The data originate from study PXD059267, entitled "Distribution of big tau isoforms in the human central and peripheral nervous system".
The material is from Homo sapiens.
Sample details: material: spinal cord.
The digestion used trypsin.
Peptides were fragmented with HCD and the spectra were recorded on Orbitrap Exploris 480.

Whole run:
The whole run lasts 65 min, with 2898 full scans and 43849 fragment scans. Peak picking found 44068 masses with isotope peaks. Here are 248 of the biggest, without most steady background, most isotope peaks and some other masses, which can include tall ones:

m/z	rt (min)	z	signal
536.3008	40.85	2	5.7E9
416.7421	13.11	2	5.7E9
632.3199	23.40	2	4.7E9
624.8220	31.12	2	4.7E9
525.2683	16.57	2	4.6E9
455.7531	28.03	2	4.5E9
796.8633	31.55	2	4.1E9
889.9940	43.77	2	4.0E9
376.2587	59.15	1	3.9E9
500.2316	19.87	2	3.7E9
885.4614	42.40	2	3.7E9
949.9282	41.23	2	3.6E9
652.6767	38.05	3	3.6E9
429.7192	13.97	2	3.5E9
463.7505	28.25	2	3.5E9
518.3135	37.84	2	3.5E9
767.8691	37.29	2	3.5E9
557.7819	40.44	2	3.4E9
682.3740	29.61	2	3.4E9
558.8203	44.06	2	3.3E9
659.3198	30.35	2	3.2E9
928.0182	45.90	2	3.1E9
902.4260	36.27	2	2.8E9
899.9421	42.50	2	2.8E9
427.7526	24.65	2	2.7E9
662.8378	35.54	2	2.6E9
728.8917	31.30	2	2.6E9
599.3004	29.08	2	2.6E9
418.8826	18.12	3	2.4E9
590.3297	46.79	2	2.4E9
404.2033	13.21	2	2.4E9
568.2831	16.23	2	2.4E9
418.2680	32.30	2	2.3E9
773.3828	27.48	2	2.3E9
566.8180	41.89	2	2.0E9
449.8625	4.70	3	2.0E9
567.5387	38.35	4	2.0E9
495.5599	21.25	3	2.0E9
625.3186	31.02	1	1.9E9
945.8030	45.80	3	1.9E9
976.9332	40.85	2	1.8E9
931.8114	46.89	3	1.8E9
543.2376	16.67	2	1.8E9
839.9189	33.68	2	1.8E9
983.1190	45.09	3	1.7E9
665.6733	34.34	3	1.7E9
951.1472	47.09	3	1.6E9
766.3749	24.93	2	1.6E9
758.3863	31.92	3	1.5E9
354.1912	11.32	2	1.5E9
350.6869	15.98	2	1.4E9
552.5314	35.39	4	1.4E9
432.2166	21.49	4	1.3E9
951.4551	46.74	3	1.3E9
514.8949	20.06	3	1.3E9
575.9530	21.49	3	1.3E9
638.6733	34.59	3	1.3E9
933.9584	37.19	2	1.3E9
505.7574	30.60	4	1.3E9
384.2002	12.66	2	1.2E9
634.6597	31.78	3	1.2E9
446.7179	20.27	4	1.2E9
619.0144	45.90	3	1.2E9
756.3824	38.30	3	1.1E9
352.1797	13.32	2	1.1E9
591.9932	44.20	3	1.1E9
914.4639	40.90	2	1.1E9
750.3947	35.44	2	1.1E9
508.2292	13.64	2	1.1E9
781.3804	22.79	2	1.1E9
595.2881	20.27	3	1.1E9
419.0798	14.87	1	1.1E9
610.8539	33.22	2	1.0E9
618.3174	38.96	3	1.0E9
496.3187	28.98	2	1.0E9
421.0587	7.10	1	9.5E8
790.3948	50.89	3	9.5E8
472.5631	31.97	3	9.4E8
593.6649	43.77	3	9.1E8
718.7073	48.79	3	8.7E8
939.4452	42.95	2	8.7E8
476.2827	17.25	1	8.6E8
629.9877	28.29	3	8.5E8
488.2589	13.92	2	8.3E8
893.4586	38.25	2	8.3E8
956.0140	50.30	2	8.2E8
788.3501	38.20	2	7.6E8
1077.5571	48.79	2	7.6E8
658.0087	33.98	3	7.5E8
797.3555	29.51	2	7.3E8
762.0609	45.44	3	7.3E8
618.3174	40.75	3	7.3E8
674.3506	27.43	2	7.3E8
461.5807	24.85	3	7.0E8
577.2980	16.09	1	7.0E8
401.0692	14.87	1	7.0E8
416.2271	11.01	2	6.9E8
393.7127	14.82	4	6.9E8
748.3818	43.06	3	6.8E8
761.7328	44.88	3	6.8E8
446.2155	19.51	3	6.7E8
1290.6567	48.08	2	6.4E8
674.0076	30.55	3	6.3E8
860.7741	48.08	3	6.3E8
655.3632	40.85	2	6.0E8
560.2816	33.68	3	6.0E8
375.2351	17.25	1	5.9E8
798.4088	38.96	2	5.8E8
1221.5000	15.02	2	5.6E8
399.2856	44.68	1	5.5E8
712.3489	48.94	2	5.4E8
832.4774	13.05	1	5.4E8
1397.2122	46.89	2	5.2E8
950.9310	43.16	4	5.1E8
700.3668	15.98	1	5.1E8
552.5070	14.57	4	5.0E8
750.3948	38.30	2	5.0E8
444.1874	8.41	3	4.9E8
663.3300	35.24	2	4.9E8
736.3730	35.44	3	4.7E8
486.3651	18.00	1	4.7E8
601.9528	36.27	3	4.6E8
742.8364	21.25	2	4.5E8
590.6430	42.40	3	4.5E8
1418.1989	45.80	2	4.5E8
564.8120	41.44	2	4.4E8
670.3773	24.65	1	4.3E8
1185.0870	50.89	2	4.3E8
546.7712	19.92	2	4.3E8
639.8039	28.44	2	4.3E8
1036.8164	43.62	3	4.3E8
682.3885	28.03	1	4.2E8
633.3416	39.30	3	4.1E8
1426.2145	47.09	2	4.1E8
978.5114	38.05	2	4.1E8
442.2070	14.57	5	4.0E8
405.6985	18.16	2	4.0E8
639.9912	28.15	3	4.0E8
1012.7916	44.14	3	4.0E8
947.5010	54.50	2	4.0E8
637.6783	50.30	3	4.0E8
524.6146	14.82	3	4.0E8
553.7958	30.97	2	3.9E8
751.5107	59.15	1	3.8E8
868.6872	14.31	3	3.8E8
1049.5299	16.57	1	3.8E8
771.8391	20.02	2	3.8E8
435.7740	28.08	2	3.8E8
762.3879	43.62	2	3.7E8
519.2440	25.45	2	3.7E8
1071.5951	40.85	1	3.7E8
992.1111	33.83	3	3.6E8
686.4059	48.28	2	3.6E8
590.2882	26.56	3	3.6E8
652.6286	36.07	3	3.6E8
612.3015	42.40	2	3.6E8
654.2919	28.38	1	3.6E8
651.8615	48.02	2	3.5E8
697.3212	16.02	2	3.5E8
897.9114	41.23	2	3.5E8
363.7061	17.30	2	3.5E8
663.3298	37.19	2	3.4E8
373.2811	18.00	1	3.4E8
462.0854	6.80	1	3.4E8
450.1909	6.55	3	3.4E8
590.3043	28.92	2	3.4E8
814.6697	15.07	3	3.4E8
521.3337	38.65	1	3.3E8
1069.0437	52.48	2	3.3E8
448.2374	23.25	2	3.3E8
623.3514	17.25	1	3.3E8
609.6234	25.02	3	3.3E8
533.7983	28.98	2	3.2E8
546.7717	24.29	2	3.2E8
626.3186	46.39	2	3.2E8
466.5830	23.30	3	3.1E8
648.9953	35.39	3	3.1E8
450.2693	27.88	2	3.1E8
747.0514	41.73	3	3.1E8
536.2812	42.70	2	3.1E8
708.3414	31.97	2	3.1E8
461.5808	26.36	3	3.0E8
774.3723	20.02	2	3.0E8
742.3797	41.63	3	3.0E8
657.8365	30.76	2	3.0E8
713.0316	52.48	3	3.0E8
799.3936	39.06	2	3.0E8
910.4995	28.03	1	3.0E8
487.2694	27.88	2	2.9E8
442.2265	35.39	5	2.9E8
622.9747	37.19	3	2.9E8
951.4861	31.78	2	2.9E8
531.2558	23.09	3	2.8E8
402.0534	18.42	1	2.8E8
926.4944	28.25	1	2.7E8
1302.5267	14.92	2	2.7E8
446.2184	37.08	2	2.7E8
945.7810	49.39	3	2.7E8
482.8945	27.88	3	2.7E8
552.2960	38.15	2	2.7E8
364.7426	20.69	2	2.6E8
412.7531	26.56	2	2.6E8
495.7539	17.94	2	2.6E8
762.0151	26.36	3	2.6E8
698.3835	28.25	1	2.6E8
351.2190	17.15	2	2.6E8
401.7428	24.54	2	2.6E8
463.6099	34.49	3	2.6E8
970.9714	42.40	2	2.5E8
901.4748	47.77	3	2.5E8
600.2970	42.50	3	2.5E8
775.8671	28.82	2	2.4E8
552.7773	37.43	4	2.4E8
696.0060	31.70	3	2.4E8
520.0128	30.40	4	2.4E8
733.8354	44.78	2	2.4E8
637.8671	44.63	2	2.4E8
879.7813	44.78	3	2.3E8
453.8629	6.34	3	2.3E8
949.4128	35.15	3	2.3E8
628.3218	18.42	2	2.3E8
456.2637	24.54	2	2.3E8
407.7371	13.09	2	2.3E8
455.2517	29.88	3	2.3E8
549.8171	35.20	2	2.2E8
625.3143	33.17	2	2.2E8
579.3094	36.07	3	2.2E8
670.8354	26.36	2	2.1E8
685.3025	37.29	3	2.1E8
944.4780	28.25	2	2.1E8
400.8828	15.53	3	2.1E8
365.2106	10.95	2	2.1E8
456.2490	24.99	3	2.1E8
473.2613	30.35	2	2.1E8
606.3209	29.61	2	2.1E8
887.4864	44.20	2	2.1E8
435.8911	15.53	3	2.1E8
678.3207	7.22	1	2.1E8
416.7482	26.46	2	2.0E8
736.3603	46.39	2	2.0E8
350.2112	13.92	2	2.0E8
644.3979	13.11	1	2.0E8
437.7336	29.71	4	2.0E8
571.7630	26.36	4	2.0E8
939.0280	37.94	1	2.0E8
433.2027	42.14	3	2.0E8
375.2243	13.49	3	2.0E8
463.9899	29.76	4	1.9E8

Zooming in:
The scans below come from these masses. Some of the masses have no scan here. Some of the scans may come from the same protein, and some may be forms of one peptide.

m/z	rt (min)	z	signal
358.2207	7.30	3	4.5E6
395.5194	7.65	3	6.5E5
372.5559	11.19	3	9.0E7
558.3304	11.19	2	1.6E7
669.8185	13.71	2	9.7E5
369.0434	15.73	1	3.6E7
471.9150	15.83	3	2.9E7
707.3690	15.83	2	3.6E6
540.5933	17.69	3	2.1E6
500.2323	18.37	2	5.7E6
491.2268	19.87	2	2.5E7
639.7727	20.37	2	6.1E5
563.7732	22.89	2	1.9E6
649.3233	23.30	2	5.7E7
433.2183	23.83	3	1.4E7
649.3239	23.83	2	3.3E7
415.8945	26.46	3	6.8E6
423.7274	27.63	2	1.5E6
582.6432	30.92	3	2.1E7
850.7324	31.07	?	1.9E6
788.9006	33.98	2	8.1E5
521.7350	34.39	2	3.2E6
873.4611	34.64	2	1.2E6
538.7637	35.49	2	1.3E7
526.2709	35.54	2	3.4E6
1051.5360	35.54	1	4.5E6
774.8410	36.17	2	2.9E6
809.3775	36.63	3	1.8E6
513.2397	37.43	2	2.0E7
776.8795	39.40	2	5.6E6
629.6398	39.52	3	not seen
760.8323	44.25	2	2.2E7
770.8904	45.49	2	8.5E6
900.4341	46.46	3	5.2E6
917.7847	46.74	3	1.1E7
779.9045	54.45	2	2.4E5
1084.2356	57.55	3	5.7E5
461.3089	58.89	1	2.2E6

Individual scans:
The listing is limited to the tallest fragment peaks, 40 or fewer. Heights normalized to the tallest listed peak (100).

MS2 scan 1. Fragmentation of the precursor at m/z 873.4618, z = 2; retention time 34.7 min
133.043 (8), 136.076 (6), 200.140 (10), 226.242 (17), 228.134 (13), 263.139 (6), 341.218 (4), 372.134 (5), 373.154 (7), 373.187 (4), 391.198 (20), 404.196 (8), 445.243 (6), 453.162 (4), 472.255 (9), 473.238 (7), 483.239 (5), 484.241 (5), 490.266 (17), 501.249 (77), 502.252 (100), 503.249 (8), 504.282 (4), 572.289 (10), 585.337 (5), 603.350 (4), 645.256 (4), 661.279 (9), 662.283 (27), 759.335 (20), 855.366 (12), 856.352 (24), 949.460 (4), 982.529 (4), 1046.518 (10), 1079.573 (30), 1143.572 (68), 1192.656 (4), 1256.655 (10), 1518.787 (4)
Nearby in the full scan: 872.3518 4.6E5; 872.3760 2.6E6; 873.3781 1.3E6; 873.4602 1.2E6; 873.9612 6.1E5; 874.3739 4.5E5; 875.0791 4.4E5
Likeliest peptide: QVYVLPPPAEEM(ox)TKK - favoured, 75% / QVYVLPPP(ox)AEEMTKK - outside chance, 15%
The doubt is over which residue is modified.
Assigned peaks (first sequence): 136.08 [imm. Y] | 200.14 [a2] | 228.13 [b2] | 373.19 [b3-H2O] | 391.20 [b3] | 472.26 [b4-H2O] | 473.24 [b4-NH3] | 490.27 [b4] | 572.29 [y10++] | 585.34 [b5-H2O] | 603.35 [b5] | 949.46 [y8] | 1046.52 [y9] | 1079.57 [y10-CH4SO] | 1143.57 [y10] | 1192.66 [y11-CH4SO] | 1256.66 [y11] | 1518.79 [y13]

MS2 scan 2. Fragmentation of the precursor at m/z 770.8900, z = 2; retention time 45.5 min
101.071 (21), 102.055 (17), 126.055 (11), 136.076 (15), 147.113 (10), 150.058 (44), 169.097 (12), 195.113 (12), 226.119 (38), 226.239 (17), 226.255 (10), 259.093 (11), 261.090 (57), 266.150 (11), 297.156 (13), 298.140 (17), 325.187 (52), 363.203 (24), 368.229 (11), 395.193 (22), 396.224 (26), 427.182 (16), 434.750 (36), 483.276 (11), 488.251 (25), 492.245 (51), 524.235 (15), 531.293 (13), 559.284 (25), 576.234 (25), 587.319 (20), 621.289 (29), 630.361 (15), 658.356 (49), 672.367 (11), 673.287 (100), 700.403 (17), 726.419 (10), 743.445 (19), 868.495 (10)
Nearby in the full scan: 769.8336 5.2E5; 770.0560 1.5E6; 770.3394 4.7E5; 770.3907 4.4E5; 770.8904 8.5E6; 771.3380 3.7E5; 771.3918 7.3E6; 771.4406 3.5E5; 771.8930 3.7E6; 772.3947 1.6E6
Likeliest peptide: APQVYVLPPPAEEM - secure, 98%
Assigned peaks: 101.07 [imm. Q] | 102.06 [imm. E] | 136.08 [imm. Y] | 150.06 [y1] | 169.10 [b2] | 261.09 [y2-H2O] | 266.15 [int PPA] | 297.16 [b3] | 298.14 [int PAE] | 325.19 [int PQV] | 363.20 [int PPPA] | 368.23 [a4] | 395.19 [int PPAE] | 396.22 [b4] | 427.18 [int PAEE] | 488.25 [int PQVY] | 492.25 [int PPPAE] | 524.24 [int PPAEE] | 531.29 [a5] | 559.28 [b5] | 576.23 [y5] | 587.32 [int PQVYV] | 621.29 [int PPPAEE] | 630.36 [a6] | 658.36 [b6] | 673.29 [y6] | 700.40 [int PQVYVL] | 868.50 [b8]

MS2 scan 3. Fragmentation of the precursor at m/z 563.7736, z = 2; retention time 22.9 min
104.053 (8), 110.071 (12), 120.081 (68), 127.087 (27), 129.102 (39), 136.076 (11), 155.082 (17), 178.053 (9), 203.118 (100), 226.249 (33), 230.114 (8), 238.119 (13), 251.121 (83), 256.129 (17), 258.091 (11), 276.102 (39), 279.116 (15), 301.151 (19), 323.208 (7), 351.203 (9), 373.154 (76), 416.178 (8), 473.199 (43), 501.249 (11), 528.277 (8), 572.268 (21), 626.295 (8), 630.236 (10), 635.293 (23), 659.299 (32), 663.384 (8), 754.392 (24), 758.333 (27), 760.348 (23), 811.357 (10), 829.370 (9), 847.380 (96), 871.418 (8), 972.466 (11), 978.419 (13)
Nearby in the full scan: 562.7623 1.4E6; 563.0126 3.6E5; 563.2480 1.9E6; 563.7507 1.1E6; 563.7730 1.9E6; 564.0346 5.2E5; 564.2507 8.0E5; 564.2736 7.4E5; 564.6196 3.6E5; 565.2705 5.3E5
Likeliest peptide: GPTIKPC(cam)PPC(cam) - secure, 99%
Assigned peaks: 127.09 [a2] | 155.08 [b2] | 238.12 [b3-H2O] | 256.13 [b3] | 258.09 [y2-H2O] | 276.10 [y2] | 351.20 [b4-H2O] | 373.15 [y3] | 630.24 [y5] | 754.39 [b7] | 758.33 [y6] | 871.42 [y7] | 972.47 [y8]

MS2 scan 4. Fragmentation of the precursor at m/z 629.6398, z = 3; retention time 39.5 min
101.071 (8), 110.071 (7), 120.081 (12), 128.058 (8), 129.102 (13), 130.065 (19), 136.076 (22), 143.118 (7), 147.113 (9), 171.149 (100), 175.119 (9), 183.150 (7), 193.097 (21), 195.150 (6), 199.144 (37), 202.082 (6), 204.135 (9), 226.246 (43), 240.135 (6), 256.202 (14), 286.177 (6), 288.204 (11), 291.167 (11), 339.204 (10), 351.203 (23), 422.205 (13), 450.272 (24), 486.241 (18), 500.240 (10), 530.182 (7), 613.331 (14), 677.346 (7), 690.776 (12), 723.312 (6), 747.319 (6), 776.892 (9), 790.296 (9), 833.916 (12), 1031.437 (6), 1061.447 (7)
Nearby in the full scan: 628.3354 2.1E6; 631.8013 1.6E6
Likeliest peptide: GYNAQEYYDRIPELR - probable, 90%
Protein: Glycogen phosphorylase, muscle form (PYGM, P11217)
Assigned peaks: 101.07 [imm. Q] | 136.08 [imm. Y] | 175.12 [y1] | 193.10 [a2] | 288.20 [y2] | 677.35 [y10++] | 776.89 [y12++] | 833.92 [y13++]

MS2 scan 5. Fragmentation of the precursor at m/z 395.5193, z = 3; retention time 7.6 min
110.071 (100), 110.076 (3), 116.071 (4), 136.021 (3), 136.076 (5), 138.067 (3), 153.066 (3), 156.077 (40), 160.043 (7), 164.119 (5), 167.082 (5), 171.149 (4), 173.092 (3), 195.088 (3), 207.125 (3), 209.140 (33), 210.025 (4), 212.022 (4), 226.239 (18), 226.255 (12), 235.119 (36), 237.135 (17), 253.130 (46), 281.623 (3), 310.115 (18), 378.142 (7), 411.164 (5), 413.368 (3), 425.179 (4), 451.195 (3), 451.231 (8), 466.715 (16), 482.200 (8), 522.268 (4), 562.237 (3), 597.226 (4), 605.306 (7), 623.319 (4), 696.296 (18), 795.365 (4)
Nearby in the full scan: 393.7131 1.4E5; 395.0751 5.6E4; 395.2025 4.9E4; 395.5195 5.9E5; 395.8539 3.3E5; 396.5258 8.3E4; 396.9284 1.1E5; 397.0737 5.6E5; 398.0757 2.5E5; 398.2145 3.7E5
Likeliest peptide: HVVDATHGDPH - secure, 99%
Protein: Glutamyl endopeptidase (sspA, P0C1U8, Staphylococcus aureus), a common contaminant
Assigned peaks: 110.07 [imm. H] | 138.07 [y1-H2O] | 156.08 [y1] | 173.09 [int AT] | 195.09 [int HG] | 209.14 [a2] | 235.12 [y2-H2O] | 237.14 [b2] | 253.13 [y2] | 281.62 [y5++] | 310.12 [int HGD] | 411.16 [int THGD] | 425.18 [y4] | 451.23 [b4] | 466.72 [b9++] | 522.27 [b5] | 562.24 [y5] | 605.31 [b6-H2O] | 623.32 [b6]

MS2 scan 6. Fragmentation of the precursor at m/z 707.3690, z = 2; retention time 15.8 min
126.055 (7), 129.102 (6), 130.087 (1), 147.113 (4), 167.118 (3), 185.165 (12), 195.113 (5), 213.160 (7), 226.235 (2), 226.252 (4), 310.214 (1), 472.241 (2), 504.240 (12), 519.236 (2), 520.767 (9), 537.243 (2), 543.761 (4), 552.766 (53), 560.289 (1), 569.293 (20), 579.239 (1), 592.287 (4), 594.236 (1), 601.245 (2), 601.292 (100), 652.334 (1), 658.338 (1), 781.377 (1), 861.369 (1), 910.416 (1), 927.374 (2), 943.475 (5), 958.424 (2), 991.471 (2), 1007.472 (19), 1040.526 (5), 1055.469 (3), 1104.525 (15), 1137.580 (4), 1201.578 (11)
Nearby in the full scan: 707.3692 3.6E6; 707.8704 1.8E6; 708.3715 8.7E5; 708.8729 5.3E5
Likeliest peptide: VLPPPEEEM(ox)TKK - secure, 99%
Assigned peaks: 129.10 [y1-H2O] | 130.09 [y1-NH3] | 147.11 [y1] | 167.12 [int PP-CO] | 185.17 [a2] | 195.11 [int PP] | 213.16 [b2] | 310.21 [b3] | 472.24 [y8-CH4SO++] | 504.24 [y8++] | 520.77 [y9-CH4SO++] | 543.76 [y9-H2O++] | 552.77 [y9++] | 569.29 [y10-CH4SO++] | 592.29 [y10-H2O++] | 601.29 [y10++] | 652.33 [y5] | 781.38 [y6] | 910.42 [y7] | 943.48 [y8-CH4SO] | 1007.47 [y8] | 1040.53 [y9-CH4SO] | 1104.53 [y9] | 1137.58 [y10-CH4SO] | 1201.58 [y10]

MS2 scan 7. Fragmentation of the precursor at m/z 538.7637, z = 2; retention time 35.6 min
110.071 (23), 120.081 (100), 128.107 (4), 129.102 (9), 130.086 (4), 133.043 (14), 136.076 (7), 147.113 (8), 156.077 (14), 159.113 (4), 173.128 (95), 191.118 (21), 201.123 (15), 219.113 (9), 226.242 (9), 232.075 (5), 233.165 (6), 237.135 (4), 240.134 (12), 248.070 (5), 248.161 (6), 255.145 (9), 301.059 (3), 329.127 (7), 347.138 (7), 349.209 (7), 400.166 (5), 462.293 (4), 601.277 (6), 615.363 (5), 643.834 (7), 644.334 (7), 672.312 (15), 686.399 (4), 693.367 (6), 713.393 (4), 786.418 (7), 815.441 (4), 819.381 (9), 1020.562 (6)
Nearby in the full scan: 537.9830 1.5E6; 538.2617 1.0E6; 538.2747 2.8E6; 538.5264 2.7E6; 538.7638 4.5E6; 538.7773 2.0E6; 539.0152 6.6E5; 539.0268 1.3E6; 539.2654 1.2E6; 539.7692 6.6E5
Likeliest peptide: GSLFAC(cam)SVVH - secure, 99%
Assigned peaks: 110.07 [imm. H] | 120.08 [imm. F] | 133.04 [imm. C(cam)] | 156.08 [y1] | 237.14 [y2-H2O] | 240.13 [b3-H2O] | 255.15 [y2] | 329.13 [int C(cam)SV-H2O] | 347.14 [int C(cam)SV] | 601.28 [y5] | 672.31 [y6] | 819.38 [y7]

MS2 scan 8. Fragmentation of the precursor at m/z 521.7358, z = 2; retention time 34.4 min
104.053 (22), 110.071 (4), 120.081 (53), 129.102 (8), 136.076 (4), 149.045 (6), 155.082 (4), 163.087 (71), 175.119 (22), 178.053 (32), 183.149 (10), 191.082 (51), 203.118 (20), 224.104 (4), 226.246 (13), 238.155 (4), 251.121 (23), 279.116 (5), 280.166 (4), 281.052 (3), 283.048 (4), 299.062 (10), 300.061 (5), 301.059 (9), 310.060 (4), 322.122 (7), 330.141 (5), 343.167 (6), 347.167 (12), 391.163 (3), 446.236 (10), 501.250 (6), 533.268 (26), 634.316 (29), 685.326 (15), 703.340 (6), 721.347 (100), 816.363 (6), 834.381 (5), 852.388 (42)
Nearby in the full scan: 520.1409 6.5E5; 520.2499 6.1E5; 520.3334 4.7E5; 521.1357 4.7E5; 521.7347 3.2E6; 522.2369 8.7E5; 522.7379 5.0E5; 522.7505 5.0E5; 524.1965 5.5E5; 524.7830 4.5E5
Likeliest peptide: (carb)-FMSTSVGDR - probable, 90%
Assigned peaks: 104.05 [imm. M] | 120.08 [imm. F] | 163.09 [a1] | 175.12 [y1] | 191.08 [b1] | 322.12 [b2] | 330.14 [y3-NH3] | 347.17 [y3] | 446.24 [y4] | 533.27 [y5] | 634.32 [y6] | 703.34 [y7-H2O] | 721.35 [y7] | 834.38 [y8-H2O] | 852.39 [y8]

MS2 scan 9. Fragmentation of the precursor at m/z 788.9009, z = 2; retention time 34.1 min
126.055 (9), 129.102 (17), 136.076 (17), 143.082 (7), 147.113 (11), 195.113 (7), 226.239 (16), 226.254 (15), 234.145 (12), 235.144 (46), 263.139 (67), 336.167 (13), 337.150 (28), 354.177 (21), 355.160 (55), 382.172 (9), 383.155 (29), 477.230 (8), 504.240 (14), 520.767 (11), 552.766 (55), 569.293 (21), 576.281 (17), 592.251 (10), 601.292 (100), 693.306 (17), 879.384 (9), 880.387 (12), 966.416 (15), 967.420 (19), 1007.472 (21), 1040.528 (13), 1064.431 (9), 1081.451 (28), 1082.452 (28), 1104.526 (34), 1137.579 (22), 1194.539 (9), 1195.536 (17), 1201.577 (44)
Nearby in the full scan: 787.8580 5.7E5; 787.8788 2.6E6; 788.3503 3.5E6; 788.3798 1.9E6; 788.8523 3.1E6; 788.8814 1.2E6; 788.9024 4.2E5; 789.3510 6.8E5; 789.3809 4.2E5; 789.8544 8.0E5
Compared with scan 6, this peptide measures about 163.06 Da heavier. Recurring here: that scan's y1, y8, y8++, y9, y9++, y10 and y10++.
Likeliest peptide: YVLPPPEEEM(ox)TKK - favoured, 70% / YVLPPP(ox)EEEMTKK - outside chance, 15%
The doubt is over which residue is modified.
Assigned peaks (first sequence): 129.10 [y1-H2O] | 136.08 [imm. Y] | 147.11 [y1] | 195.11 [int PP] | 235.14 [a2] | 263.14 [b2] | 504.24 [y8++] | 520.77 [y9-CH4SO++] | 552.77 [y9++] | 569.29 [y10-CH4SO++] | 601.29 [y10++] | 1007.47 [y8] | 1040.53 [y9-CH4SO] | 1104.53 [y9] | 1137.58 [y10-CH4SO] | 1201.58 [y10]

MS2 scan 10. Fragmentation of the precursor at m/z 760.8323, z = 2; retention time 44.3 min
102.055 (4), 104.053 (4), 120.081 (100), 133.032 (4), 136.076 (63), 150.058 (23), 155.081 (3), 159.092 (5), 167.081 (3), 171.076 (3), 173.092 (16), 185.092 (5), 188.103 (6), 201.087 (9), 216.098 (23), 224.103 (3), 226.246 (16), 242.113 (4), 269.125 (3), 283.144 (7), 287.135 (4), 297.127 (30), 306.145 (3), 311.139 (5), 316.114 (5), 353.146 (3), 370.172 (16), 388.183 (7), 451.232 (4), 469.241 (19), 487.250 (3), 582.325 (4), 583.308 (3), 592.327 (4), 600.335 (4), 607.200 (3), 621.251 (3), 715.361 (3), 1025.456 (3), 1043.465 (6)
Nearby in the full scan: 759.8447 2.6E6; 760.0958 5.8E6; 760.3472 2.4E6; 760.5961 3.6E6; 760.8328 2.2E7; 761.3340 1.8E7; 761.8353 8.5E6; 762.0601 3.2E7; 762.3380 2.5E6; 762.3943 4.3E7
Likeliest peptide: NTATVLDSDGSYFM - secure, 99%
Assigned peaks: 104.05 [imm. M] | 120.08 [imm. F] | 136.08 [imm. Y] | 150.06 [y1] | 155.08 [int TA-H2O] | 173.09 [int TA] | 188.10 [a2] | 216.10 [b2] | 269.13 [b3-H2O] | 283.14 [int YF-CO] | 287.14 [b3] | 297.13 [y2] | 311.14 [int YF] | 370.17 [b4-H2O] | 388.18 [b4] | 469.24 [b5-H2O] | 487.25 [b5] | 582.33 [b6-H2O] | 583.31 [b6-NH3] | 600.34 [b6] | 715.36 [b7] | 1043.47 [b11-H2O]

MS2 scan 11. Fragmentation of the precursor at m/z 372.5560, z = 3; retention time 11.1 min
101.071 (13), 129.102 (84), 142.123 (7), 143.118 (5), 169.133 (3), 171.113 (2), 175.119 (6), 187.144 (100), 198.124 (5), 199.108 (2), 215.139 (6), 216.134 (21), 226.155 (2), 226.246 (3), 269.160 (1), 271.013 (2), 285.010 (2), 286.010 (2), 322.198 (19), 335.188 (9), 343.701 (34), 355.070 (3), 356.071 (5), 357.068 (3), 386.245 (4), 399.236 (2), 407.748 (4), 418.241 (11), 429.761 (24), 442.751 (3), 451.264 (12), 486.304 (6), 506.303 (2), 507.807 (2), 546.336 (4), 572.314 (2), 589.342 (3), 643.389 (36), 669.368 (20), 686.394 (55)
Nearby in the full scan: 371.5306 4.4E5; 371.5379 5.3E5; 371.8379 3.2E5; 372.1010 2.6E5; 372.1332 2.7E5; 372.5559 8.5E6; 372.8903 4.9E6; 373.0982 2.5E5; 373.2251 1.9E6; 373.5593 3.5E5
Likeliest peptide: TISKPK(carb)GSVR - probable, 85%
Assigned peaks: 175.12 [y1] | 187.14 [a2] | 198.12 [int SK-H2O] | 215.14 [b2] | 216.13 [int SK] | 226.16 [int KP] | 269.16 [int PK(carb)] | 335.19 [y6-NH3++] | 343.70 [y6++] | 399.24 [y7-NH3++] | 407.75 [y7++] | 418.24 [y4] | 442.75 [y8-NH3++] | 451.26 [y8++] | 507.81 [y9++] | 572.31 [y5-NH3] | 589.34 [y5] | 669.37 [y6-NH3] | 686.39 [y6]

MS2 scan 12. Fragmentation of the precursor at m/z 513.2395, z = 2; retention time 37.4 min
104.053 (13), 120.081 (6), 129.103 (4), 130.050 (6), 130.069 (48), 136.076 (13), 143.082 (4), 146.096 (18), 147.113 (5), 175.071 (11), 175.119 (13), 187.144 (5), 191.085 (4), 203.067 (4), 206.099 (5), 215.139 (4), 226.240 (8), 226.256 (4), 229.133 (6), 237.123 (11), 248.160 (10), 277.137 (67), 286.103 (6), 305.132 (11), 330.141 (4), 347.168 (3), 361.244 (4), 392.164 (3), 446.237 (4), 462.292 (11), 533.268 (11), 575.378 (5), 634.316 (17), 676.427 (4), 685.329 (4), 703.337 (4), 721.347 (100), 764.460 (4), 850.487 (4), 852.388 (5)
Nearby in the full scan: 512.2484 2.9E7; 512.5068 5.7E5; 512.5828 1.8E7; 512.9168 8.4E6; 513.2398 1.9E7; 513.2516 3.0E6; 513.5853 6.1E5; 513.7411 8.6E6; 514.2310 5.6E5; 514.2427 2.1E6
Against scan 8, this peptide measures about 16.99 Da lighter. Recurring here: that scan's y1, y3, y4, y5, y6, y7 and y8. Shifted by that mass: that scan's b2 to 305.13.
Likeliest peptide: (+26)-FMSTSVGDR - probable, 85%
Assigned peaks: 104.05 [imm. M] | 120.08 [imm. F] | 146.10 [a1] | 175.12 [y1] | 277.14 [a2] | 305.13 [b2] | 330.14 [y3-NH3] | 347.17 [y3] | 392.16 [b3] | 446.24 [y4] | 533.27 [y5] | 634.32 [y6] | 703.34 [y7-H2O] | 721.35 [y7] | 852.39 [y8]

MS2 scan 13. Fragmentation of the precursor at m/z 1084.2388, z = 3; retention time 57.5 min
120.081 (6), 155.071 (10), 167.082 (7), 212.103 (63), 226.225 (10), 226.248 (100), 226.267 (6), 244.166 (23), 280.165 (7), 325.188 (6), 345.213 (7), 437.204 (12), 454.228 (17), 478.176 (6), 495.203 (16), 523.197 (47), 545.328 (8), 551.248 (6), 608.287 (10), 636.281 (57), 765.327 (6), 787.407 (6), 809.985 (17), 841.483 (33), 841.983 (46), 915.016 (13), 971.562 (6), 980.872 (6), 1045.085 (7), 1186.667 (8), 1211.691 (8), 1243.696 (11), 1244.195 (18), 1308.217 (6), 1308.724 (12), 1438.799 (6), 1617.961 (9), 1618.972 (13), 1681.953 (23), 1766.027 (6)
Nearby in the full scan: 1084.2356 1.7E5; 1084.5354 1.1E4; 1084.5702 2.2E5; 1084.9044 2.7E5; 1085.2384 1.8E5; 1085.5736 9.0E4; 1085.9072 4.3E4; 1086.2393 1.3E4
Likeliest peptide: C(cam)PAPN(-nh3)LEGGPSVFIFPPNIKDVLM(ox)ISLTPK - outside chance, 30%
Assigned peaks: 120.08 [imm. F] | 212.10 [int GGP] | 244.17 [y2] | 325.19 [int PNI] | 345.21 [y3] | 437.20 [int PN(-nh3)LE] | 495.20 [a5] | 523.20 [b5] | 545.33 [y5] | 551.25 [int PN(-nh3)LEGG] | 608.29 [a6] | 636.28 [b6] | 765.33 [b7] | 841.48 [y15++] | 841.98 [y15++ M+1] | 915.02 [y16++] | 971.56 [y17++] | 1045.09 [y18++] | 1186.67 [y21++] | 1211.69 [y23-CH4SO++] | 1243.70 [y23++] | 1244.20 [y23++ M+1] | 1308.22 [y24++] | 1308.72 [y24++ M+1] | 1617.96 [y15-CH4SO] | 1618.97 [y15-CH4SO M+1] | 1681.95 [y15]

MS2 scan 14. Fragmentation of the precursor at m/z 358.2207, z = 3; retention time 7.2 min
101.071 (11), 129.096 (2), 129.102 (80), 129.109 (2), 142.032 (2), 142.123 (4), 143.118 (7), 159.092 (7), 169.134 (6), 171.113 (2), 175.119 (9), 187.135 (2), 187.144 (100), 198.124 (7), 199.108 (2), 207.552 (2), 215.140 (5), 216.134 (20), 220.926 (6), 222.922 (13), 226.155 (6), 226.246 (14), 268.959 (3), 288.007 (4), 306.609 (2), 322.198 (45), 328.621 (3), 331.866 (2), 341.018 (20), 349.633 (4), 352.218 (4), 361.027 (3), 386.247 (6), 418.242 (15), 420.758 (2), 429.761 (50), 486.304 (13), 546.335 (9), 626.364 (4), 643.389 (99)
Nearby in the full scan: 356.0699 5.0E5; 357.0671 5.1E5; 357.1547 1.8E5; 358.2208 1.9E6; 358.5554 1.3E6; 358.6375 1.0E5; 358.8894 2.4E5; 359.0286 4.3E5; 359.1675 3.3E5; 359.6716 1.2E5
Compared with scan 11, this peptide measures about 43.01 Da lighter. Shared peaks include that scan's b2, y1 and y4. Moved by the same mass, divided by the ion's charge: that scan's y5 to 546.34, y6 to 643.39, y6++ to 322.20, y7++ to 386.25, y8++ to 429.76.
Likeliest peptide: TISKPKGSVR - secure, 99%
Assigned peaks: 175.12 [y1] | 187.14 [a2] | 198.12 [int SK-H2O] | 215.14 [b2] | 216.13 [int SK] | 226.16 [int KP] | 322.20 [y6++] | 352.22 [prec-H2O+++] | 386.25 [y7++] | 418.24 [y4] | 420.76 [y8-H2O++] | 429.76 [y8++] | 486.30 [y9++] | 546.34 [y5] | 626.36 [y6-NH3] | 643.39 [y6]

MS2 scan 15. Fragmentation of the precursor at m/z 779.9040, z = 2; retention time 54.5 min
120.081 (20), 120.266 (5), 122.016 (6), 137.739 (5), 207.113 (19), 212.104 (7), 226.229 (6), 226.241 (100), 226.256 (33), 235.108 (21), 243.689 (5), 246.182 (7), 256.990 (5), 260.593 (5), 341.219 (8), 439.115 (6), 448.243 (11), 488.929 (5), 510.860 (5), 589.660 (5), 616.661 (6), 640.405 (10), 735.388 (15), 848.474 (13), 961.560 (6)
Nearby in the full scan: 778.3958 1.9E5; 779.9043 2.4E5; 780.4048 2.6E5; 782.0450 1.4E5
Likeliest peptide: SFFSEIISSISDVK - probable, 90%
Protein: Serine/threonine-protein phosphatase 2A 55 kDa regulatory subunit B alpha isoform (PPP2R2A, P63151) (or a close relative)
Assigned peaks: 120.08 [imm. F] | 207.11 [a2] | 235.11 [b2] | 246.18 [y2] | 448.24 [y4] | 735.39 [y7] | 848.47 [y8] | 961.56 [y9]

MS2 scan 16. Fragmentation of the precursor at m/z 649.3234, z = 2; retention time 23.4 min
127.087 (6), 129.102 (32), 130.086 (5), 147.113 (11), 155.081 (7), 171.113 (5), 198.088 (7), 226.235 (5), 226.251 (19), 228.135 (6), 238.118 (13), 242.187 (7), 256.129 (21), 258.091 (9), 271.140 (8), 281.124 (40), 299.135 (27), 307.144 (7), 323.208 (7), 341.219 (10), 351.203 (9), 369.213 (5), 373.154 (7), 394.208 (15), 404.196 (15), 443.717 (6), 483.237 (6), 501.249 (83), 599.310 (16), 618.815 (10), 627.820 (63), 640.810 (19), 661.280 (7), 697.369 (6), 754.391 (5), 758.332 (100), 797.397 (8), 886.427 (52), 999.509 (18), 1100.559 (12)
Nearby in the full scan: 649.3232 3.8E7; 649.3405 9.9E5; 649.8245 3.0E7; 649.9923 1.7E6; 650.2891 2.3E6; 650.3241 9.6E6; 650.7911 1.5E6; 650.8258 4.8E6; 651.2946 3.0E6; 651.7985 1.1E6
Likeliest peptide: (carb)-GPTIKPC(cam)PPC(cam)K - probable, 90%
Assigned peaks: 129.10 [y1-H2O] | 130.09 [y1-NH3] | 147.11 [y1] | 198.09 [b2] | 242.19 [int IK] | 258.09 [int PC(cam)] | 271.14 [a3] | 281.12 [b3-H2O] | 299.14 [b3] | 307.14 [y2] | 394.21 [b4-H2O] | 404.20 [y3] | 443.72 [y7++] | 483.24 [y4-H2O] | 501.25 [y4] | 599.31 [y10++] | 640.81 [prec-NH3++] | 661.28 [y5] | 697.37 [int PTIKPC(cam)] | 758.33 [y6] | 797.40 [b7] | 886.43 [y7] | 999.51 [y8] | 1100.56 [y9]

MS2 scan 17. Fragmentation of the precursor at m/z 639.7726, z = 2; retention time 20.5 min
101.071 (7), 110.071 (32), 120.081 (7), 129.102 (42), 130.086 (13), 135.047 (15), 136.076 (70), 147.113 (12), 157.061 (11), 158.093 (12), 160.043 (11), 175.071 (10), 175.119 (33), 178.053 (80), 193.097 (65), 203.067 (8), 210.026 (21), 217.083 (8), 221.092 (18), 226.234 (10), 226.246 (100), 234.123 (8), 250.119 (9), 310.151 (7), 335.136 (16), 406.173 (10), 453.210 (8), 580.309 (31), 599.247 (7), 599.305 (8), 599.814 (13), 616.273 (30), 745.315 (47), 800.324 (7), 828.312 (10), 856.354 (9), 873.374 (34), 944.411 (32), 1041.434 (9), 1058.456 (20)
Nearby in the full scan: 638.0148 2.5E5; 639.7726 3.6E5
Likeliest peptide: GYNAQEYYDR - secure, 99%
Protein: Glycogen phosphorylase, muscle form (PYGM, P11217)
Assigned peaks: 101.07 [imm. Q] | 136.08 [imm. Y] | 158.09 [y1-NH3] | 175.12 [y1] | 193.10 [a2] | 221.09 [b2] | 335.14 [b3] | 406.17 [b4] | 453.21 [y3] | 599.25 [y4-NH3] | 616.27 [y4] | 745.32 [y5] | 856.35 [y6-NH3] | 873.37 [y6] | 944.41 [y7] | 1041.43 [y8-NH3] | 1058.46 [y8]

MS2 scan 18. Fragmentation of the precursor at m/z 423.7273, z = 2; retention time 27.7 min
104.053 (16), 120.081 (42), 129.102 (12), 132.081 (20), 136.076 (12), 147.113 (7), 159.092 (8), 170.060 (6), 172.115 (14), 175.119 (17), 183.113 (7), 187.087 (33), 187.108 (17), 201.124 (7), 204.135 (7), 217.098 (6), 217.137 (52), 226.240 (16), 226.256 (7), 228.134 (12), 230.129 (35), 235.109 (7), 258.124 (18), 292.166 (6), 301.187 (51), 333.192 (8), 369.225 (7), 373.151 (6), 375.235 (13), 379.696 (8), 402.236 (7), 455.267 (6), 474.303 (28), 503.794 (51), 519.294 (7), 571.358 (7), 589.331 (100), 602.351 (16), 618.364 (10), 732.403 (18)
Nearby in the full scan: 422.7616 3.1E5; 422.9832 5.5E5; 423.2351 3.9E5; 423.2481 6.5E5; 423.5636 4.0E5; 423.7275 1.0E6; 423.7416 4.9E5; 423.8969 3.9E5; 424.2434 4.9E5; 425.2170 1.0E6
Likeliest peptide: AWDVTVR - probable, 95%
Protein: Glycogen phosphorylase, muscle form (PYGM, P11217)
Assigned peaks: 159.09 [imm. W] | 175.12 [y1] | 230.13 [a2] | 258.12 [b2] | 373.15 [b3] | 375.24 [y3] | 379.70 [y6-NH3++] | 474.30 [y4] | 589.33 [y5]

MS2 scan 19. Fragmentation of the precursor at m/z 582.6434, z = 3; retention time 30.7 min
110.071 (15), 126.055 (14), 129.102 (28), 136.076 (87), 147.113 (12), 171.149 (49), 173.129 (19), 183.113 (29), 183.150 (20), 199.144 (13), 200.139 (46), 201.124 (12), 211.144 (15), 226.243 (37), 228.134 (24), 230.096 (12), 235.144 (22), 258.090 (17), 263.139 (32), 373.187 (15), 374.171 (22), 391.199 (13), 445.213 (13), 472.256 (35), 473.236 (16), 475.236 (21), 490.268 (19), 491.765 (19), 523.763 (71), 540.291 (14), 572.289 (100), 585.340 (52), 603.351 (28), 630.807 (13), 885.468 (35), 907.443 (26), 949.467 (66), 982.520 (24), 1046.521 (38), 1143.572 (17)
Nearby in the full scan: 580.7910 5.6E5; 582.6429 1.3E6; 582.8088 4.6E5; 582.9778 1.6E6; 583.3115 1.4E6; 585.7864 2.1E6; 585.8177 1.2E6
Likeliest peptide: QVYVLPPPAEEM(ox)TKK - probable, 90% / QVYVLPPP(ox)AEEMTKK - outside chance, 10%
The doubt is over which residue is modified.
Assigned peaks (first sequence): 129.10 [y1-H2O] | 136.08 [imm. Y] | 147.11 [y1] | 183.15 [int LP-CO] | 200.14 [a2] | 211.14 [int LP] | 228.13 [b2] | 235.14 [int VY-CO] | 263.14 [int VY] | 373.19 [b3-H2O] | 374.17 [b3-NH3] | 391.20 [b3] | 472.26 [b4-H2O] | 473.24 [b4-NH3] | 475.24 [y8++] | 490.27 [b4] | 491.77 [y9-CH4SO++] | 523.76 [y9++] | 540.29 [y10-CH4SO++] | 572.29 [y10++] | 585.34 [b5-H2O] | 603.35 [b5] | 885.47 [y8-CH4SO] | 949.47 [y8] | 982.52 [y9-CH4SO] | 1046.52 [y9] | 1143.57 [y10]

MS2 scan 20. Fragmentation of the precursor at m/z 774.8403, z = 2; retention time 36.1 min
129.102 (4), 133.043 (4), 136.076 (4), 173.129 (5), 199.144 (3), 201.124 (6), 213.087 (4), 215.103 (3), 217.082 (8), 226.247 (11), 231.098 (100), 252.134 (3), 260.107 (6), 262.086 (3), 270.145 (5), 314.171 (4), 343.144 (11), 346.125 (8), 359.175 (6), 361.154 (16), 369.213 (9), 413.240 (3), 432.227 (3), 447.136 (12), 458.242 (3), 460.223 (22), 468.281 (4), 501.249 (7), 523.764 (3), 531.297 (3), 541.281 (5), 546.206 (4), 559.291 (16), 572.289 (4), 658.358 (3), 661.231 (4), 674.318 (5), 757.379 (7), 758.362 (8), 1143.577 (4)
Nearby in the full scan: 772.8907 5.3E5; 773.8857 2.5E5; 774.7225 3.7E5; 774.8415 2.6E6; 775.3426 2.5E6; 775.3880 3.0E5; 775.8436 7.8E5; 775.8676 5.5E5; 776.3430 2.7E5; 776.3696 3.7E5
Likeliest peptide: VTC(cam)VVVDVSEDDPD - secure, 99%
Assigned peaks: 133.04 [imm. C(cam)] | 173.13 [a2] | 199.14 [int VV] | 201.12 [b2] | 213.09 [y2-H2O] | 215.10 [int VD] | 217.08 [int SE] | 231.10 [y2] | 260.11 [int C(cam)V] | 262.09 [int TC(cam)] | 314.17 [int VVD] | 343.14 [b3-H2O] | 346.13 [y3] | 359.18 [int C(cam)VV] | 361.15 [b3] | 413.24 [int VVVD] | 432.23 [a4] | 447.14 [int SEDD] | 458.24 [int C(cam)VVV] | 460.22 [b4] | 531.30 [a5] | 541.28 [b5-H2O] | 559.29 [b5] | 658.36 [b6]

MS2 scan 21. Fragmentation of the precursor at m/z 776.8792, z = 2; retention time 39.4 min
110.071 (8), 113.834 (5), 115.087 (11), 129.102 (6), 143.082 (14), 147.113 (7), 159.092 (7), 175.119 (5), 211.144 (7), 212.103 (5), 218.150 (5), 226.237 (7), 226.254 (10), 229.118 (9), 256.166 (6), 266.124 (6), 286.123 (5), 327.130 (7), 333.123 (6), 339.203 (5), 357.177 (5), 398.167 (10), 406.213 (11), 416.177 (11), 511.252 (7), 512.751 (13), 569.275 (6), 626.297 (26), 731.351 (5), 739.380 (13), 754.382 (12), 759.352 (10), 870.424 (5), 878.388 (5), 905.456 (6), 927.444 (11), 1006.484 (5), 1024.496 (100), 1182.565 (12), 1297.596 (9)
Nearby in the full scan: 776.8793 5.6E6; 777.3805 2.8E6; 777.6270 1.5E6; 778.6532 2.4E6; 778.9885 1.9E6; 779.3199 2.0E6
Likeliest peptide: AALDGTPGMIGYGMAK - secure, 99%
Protein: Dihydropteridine reductase (QDPR, P09417)
Assigned peaks: 115.09 [a2] | 129.10 [y1-H2O] | 143.08 [b2] | 147.11 [y1] | 218.15 [y2] | 229.12 [int LD] | 256.17 [b3] | 286.12 [int PGM] | 357.18 [int ALDG] | 406.21 [y4] | 511.25 [b6-H2O] | 512.75 [y10++] | 569.28 [y5] | 626.30 [y6] | 739.38 [y7] | 870.42 [y8] | 1024.50 [y10] | 1182.57 [y12] | 1297.60 [y13]

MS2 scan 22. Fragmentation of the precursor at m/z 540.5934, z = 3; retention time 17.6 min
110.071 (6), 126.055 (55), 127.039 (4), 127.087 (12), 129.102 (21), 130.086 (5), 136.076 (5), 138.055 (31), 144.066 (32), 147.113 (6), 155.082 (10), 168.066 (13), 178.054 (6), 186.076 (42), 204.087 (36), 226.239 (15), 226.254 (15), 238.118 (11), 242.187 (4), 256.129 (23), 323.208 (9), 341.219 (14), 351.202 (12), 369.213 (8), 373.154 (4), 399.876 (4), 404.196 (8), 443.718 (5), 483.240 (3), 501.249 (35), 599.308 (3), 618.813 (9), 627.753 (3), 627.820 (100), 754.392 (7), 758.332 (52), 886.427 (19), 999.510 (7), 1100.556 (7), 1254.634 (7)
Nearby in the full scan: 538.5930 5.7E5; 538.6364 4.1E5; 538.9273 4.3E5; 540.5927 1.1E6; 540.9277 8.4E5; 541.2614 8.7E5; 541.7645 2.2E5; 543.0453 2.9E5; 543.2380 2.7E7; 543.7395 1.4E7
Likeliest peptide: GPT(O-HexNAc1Hex1)IKPC(cam)PPC(cam)K - probable, 90%
Assigned peaks: 127.09 [a2] | 129.10 [y1-H2O] | 130.09 [y1-NH3] | 138.06 [HexNAc fragment] | 144.07 [HexNAc fragment] | 147.11 [y1] | 155.08 [b2] | 168.07 [HexNAc-2H2O] | 186.08 [HexNAc-H2O] | 204.09 [HexNAc] | 238.12 [b3-H2O] | 242.19 [int IK] | 256.13 [b3] | 341.22 [a4] | 351.20 [b4-H2O] | 369.21 [b4] | 399.88 [y10+++] | 404.20 [y3] | 443.72 [y7++] | 483.24 [y4-H2O] | 501.25 [y4] | 599.31 [y10++] | 627.82 [Y0++] | 754.39 [b7] | 758.33 [y6] | 886.43 [y7] | 999.51 [y8] | 1100.56 [y9] | 1254.63 [Y0]

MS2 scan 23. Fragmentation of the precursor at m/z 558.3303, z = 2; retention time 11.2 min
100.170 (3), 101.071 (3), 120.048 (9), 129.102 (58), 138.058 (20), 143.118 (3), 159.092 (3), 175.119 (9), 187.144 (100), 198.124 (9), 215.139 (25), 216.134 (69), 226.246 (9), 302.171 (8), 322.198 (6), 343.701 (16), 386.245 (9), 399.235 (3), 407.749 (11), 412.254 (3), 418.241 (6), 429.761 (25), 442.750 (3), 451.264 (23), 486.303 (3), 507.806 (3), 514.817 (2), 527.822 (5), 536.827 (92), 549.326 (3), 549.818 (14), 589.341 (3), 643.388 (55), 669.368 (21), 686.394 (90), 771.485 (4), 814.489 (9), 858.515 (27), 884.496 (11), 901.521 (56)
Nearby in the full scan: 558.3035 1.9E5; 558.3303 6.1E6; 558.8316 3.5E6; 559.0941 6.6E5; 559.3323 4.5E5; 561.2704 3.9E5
The same neutral mass as scan 11, at another charge and at about the same time. Shared peaks include that scan's y1, y4, y5, y6, y6++, y7++, y8++ and y9++.
Likeliest peptide: TISKPK(carb)GSVR - probable, 90%
Assigned peaks: 175.12 [y1] | 187.14 [a2] | 198.12 [int SK-H2O] | 215.14 [b2] | 216.13 [int SK] | 302.17 [b3] | 343.70 [y6++] | 399.24 [y7-NH3++] | 407.75 [y7++] | 412.25 [b4-H2O] | 418.24 [y4] | 442.75 [y8-NH3++] | 451.26 [y8++] | 507.81 [y9++] | 549.33 [prec-H2O++] | 549.82 [prec-NH3++] | 589.34 [y5] | 669.37 [y6-NH3] | 686.39 [y6] | 814.49 [y7] | 884.50 [y8-NH3] | 901.52 [y8]

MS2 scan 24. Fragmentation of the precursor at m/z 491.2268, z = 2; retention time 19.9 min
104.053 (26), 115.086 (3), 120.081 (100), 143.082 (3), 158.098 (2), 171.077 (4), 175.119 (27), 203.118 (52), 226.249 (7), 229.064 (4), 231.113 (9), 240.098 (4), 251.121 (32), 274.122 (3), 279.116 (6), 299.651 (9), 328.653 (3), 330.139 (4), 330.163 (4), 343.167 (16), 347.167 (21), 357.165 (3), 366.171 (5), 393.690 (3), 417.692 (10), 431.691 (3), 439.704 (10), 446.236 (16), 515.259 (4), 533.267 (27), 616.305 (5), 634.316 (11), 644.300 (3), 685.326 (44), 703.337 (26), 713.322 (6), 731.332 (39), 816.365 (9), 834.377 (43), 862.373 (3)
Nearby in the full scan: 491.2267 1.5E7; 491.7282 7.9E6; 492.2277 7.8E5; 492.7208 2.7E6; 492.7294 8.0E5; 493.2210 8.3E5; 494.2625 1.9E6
Against scan 12, the neutral mass is about 44.03 Da lighter. Recurring here: scan 12's y1, y3, y4, y5 and y6.
Likeliest peptide: FMS(-h2o)TSVGDR - favoured, 70% / FMST(-h2o)SVGDR - outside chance, 15%
The doubt is over which residue is modified.
Assigned peaks (first sequence): 104.05 [imm. M] | 120.08 [imm. F] | 143.08 [int S(-h2o)T-CO] | 171.08 [int S(-h2o)T] | 175.12 [y1] | 251.12 [a2] | 279.12 [b2] | 330.14 [y3-NH3] | 343.17 [y7-H2O++] | 347.17 [y3] | 417.69 [y8++] | 446.24 [y4] | 515.26 [y5-H2O] | 533.27 [y5] | 616.31 [y6-H2O] | 634.32 [y6] | 685.33 [y7-H2O] | 703.34 [y7] | 816.37 [y8-H2O] | 834.38 [y8]

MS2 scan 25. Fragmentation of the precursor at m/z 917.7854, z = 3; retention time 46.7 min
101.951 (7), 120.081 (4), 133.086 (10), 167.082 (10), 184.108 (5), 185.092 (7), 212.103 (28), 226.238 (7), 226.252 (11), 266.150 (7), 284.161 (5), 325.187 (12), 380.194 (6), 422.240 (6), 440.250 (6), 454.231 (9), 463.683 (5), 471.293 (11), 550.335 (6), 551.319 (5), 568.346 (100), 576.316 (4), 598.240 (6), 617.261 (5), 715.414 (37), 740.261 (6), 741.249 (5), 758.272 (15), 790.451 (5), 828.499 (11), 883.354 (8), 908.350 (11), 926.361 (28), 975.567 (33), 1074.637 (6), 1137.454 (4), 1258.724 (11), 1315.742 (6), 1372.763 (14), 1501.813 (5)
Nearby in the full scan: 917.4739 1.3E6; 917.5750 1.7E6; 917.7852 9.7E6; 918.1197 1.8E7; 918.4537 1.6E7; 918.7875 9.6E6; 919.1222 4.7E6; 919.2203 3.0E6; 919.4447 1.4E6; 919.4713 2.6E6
Likeliest peptide: EC(cam)HK(carb)C(cam)PAPNLEGGPSVFIFPPNIK - favoured, 75% / (carb)-EC(cam)HKC(cam)PAPNLEGGPSVFIFPPNIK - outside chance, 15%
The doubt is over which residue is modified.
Assigned peaks (first sequence): 120.08 [imm. F] | 167.08 [int PS-H2O] | 184.11 [int PN-CO] | 185.09 [int PS] | 212.10 [int PN] | 266.15 [int PAP] | 284.16 [int PSV] | 325.19 [int PNL] | 380.19 [int PAPN] | 422.24 [int PPNI] | 454.23 [int PNLE] | 463.68 [b7++] | 471.29 [y4] | 551.32 [y5-NH3] | 568.35 [y5] | 598.24 [b4] | 617.26 [b10-NH3++] | 715.41 [y6] | 740.26 [b5-H2O] | 741.25 [b5-NH3] | 758.27 [b5] | 828.50 [y7] | 908.35 [b7-H2O] | 926.36 [b7] | 975.57 [y8] | 1074.64 [y9] | 1137.45 [b9] | 1258.72 [y11] | 1315.74 [y12] | 1372.76 [y13] | 1501.81 [y14]

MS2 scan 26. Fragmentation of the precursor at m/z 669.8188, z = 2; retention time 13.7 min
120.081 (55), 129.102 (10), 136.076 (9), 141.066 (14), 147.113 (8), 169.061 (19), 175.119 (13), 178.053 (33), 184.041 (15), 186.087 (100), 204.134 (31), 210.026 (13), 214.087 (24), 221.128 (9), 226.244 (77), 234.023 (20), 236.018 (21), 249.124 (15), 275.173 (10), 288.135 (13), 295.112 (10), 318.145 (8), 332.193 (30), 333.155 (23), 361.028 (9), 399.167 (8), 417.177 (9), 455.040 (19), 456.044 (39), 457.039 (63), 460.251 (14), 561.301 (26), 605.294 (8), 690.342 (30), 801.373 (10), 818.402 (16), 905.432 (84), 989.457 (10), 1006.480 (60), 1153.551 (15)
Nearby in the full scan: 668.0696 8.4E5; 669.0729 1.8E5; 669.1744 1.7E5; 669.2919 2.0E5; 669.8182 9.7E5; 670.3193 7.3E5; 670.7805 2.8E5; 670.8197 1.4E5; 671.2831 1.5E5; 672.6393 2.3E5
Likeliest peptide: ANFTSQETQGAGK - secure, 99%
Protein: Breast carcinoma-amplified sequence 1 (BCAS1, O75363)
Assigned peaks: 120.08 [imm. F] | 129.10 [y1-H2O] | 147.11 [y1] | 169.06 [b2-NH3] | 186.09 [b2] | 204.13 [y2] | 221.13 [int FT-CO] | 249.12 [int FT] | 275.17 [y3] | 332.19 [y4] | 333.16 [b3] | 417.18 [b4-NH3] | 460.25 [y5] | 561.30 [y6] | 690.34 [y7] | 801.37 [y8-NH3] | 818.40 [y8] | 905.43 [y9] | 989.46 [y10-NH3] | 1006.48 [y10] | 1153.55 [y11]

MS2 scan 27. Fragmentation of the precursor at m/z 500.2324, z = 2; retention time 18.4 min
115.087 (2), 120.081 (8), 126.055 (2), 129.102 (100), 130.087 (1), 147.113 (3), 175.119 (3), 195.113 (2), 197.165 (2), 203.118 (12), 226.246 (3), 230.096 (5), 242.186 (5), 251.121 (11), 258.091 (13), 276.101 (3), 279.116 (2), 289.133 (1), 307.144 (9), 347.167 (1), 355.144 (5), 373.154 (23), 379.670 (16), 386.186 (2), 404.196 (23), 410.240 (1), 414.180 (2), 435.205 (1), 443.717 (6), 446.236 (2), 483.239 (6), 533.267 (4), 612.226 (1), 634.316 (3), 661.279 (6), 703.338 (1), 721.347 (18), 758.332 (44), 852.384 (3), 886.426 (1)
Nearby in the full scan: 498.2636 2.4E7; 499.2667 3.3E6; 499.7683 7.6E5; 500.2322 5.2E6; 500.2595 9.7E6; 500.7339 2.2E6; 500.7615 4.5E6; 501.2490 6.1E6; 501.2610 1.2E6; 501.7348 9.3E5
Relative to scan 12, this peptide measures about 26.01 Da lighter. Recurring here: scan 12's y1, y3, y4, y5, y6, y7 and y8. Moved by the same mass: that scan's b2 to 279.12.
Likeliest peptide: FMSTSVGDR - secure, 99%
Assigned peaks: 120.08 [imm. F] | 175.12 [y1] | 251.12 [a2] | 279.12 [b2] | 347.17 [y3] | 446.24 [y4] | 533.27 [y5] | 634.32 [y6] | 703.34 [y7-H2O] | 721.35 [y7] | 852.38 [y8]

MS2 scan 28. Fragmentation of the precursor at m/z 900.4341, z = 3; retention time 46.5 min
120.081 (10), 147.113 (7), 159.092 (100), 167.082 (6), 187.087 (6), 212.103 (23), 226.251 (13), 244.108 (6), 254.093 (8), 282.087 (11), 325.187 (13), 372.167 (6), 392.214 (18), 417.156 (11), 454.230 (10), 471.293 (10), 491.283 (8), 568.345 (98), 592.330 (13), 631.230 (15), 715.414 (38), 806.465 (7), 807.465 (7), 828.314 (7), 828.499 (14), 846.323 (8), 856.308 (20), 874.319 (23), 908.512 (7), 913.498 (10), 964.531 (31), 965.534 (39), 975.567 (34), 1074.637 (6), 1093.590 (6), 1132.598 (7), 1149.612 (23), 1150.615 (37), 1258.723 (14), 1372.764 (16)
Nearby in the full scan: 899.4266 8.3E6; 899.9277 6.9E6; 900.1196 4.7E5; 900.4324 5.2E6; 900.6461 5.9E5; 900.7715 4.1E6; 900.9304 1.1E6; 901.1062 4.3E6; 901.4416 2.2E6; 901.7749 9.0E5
Likeliest peptide: EC(cam)HKC(triox)PAPNLEGGPSVFIFPPNIK - outside chance, 35%
Assigned peaks: 120.08 [imm. F] | 147.11 [y1] | 212.10 [int PN] | 325.19 [int PNL] | 417.16 [int HKC(triox)] | 454.23 [int PNLE] | 471.29 [y4] | 568.35 [y5] | 715.41 [y6] | 828.50 [y7] | 846.32 [a7] | 856.31 [b7-H2O] | 874.32 [b7] | 913.50 [y17++] | 975.57 [y8] | 1074.64 [y9] | 1258.72 [y11] | 1372.76 [y13]

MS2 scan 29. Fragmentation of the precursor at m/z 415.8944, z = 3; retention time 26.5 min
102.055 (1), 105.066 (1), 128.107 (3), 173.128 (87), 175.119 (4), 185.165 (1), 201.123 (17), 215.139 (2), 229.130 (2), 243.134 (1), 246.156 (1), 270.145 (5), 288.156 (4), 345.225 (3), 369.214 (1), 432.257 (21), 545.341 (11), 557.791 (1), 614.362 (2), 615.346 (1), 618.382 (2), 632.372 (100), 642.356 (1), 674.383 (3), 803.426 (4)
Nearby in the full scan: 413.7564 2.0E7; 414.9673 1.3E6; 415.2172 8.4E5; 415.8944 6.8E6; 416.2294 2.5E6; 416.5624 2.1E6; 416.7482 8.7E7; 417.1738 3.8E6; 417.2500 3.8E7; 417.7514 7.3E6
Likeliest peptide: SLEIEEKINK(carb) - outside chance, 30% / SLEIEEK(carb)INK - outside chance, 10%
The doubt is over which residue is modified.
Protein: Serine/threonine-protein phosphatase 2A 55 kDa regulatory subunit B alpha isoform (PPP2R2A, P63151) (or a close relative), if the peptide is right
Assigned peaks (first sequence): 102.06 [imm. E] | 173.13 [a2] | 201.12 [b2] | 215.14 [int LE-CO] | 243.13 [int LE] | 545.34 [y4] | 674.38 [y5] | 803.43 [y6]

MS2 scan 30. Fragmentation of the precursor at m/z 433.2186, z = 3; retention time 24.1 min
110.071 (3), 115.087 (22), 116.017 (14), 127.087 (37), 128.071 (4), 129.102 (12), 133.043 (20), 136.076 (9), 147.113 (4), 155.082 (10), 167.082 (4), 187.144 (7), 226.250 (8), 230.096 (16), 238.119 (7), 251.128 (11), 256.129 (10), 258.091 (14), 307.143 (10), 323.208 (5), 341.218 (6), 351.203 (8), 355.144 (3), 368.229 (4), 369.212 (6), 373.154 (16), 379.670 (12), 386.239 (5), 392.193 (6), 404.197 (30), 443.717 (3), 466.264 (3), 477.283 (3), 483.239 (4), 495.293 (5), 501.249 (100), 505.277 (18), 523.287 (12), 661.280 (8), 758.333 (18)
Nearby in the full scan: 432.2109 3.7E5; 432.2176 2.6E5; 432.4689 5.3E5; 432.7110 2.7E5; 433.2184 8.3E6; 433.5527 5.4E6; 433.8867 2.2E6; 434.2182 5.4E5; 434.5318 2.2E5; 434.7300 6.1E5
Same neutral mass as scan 16, in a different charge state. A modification may sit on another residue here, which would move the fragments between the two sites. Shared peaks include that scan's y1, y2, y3, y4, y5 and y6.
Likeliest peptide: GPTIK(carb)PC(cam)PPC(cam)K - probable, 90%
Assigned peaks: 127.09 [a2] | 129.10 [y1-H2O] | 133.04 [imm. C(cam)] | 147.11 [y1] | 155.08 [b2] | 230.10 [int PC(cam)-CO] | 238.12 [b3-H2O] | 251.13 [y4++] | 256.13 [b3] | 258.09 [int PC(cam)] | 307.14 [y2] | 341.22 [a4] | 351.20 [b4-H2O] | 355.14 [int PC(cam)P] | 368.23 [int TIK(carb)-H2O] | 369.21 [b4] | 379.67 [y6++] | 386.24 [int TIK(carb)] | 404.20 [y3] | 483.24 [y4-H2O] | 501.25 [y4] | 523.29 [b5-NH3] | 661.28 [y5] | 758.33 [y6]

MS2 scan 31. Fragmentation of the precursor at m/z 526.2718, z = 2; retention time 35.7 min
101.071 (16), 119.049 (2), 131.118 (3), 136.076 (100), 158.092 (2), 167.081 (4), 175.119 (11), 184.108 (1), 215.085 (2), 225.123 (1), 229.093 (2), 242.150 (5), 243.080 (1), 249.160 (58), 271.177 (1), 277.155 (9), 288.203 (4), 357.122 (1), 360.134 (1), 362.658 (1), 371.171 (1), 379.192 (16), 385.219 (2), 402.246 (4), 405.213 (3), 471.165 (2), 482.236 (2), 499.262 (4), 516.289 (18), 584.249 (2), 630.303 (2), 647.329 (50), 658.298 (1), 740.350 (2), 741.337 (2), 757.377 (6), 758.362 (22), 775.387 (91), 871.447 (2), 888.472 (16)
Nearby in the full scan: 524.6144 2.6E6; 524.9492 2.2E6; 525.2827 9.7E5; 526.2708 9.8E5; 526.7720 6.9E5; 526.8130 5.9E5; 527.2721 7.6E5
Likeliest peptide: YLQMNNLR - secure, 98%
Assigned peaks: 101.07 [imm. Q] | 136.08 [imm. Y] | 158.09 [y1-NH3] | 175.12 [y1] | 229.09 [int NN] | 242.15 [int LQ] | 249.16 [a2] | 271.18 [y2-NH3] | 277.16 [b2] | 288.20 [y2] | 360.13 [int MNN] | 385.22 [y3-NH3] | 402.25 [y3] | 405.21 [b3] | 499.26 [y4-NH3] | 516.29 [y4] | 630.30 [y5-NH3] | 647.33 [y5] | 758.36 [y6-NH3] | 775.39 [y6] | 871.45 [y7-NH3] | 888.47 [y7]

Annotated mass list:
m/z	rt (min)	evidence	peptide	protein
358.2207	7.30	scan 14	TISKPKGSVR	-
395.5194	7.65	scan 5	HVVDATHGDPH	sspA of Staphylococcus aureus, a contaminant
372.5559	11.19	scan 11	TISKPK(carb)GSVR	-
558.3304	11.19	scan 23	TISKPK(carb)GSVR	-
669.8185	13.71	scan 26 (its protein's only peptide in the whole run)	ANFTSQETQGAGK	BCAS1 (rests on one peptide)
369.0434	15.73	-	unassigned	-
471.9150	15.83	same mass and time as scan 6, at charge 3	VLPPPEEEM(ox)TKK	-
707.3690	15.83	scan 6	VLPPPEEEM(ox)TKK	-
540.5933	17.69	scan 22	GPT(O-HexNAc1Hex1)IKPC(cam)PPC(cam)K	-
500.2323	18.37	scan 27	FMSTSVGDR	-
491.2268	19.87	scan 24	FMS(-h2o)TSVGDR (site uncertain)	-
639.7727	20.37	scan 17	GYNAQEYYDR	PYGM
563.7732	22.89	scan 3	GPTIKPC(cam)PPC(cam)	-
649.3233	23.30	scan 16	(carb)-GPTIKPC(cam)PPC(cam)K	-
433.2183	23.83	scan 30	GPTIK(carb)PC(cam)PPC(cam)K	-
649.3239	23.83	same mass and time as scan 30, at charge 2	GPTIK(carb)PC(cam)PPC(cam)K	-
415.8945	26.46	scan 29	SLEIEEKINK(carb) (only a guess)	PPP2R2A (or a close relative), if the peptide is right
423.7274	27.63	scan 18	AWDVTVR	PYGM
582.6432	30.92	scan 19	QVYVLPPPAEEM(ox)TKK (site uncertain)	-
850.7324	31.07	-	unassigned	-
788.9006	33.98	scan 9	YVLPPPEEEM(ox)TKK (site uncertain)	-
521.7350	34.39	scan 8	(carb)-FMSTSVGDR	-
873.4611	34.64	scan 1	QVYVLPPPAEEM(ox)TKK (site uncertain)	-
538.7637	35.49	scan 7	GSLFAC(cam)SVVH	-
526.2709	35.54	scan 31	YLQMNNLR	-
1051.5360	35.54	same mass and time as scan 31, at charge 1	YLQMNNLR	-
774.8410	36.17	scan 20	VTC(cam)VVVDVSEDDPD	-
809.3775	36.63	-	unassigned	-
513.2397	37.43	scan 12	(+26)-FMSTSVGDR	-
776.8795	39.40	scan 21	AALDGTPGMIGYGMAK	QDPR
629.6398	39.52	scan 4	GYNAQEYYDRIPELR	PYGM
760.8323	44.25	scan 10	NTATVLDSDGSYFM	-
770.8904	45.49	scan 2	APQVYVLPPPAEEM	-
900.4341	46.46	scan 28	EC(cam)HKC(triox)PAPNLEGGPSVFIFPPNIK (only a guess)	-
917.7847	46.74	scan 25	EC(cam)HK(carb)C(cam)PAPNLEGGPSVFIFPPNIK (site uncertain)	-
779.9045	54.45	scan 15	SFFSEIISSISDVK	PPP2R2A (or a close relative)
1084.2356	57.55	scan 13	C(cam)PAPN(-nh3)LEGGPSVFIFPPNIKDVLM(ox)ISLTPK (only a guess)	-
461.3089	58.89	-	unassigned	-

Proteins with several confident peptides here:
- Scans 4, 17 and 18: 3 peptides of Glycogen phosphorylase, muscle form (PYGM, P11217). These scans cover residues 365-371 and 726-740 of its 842 residues.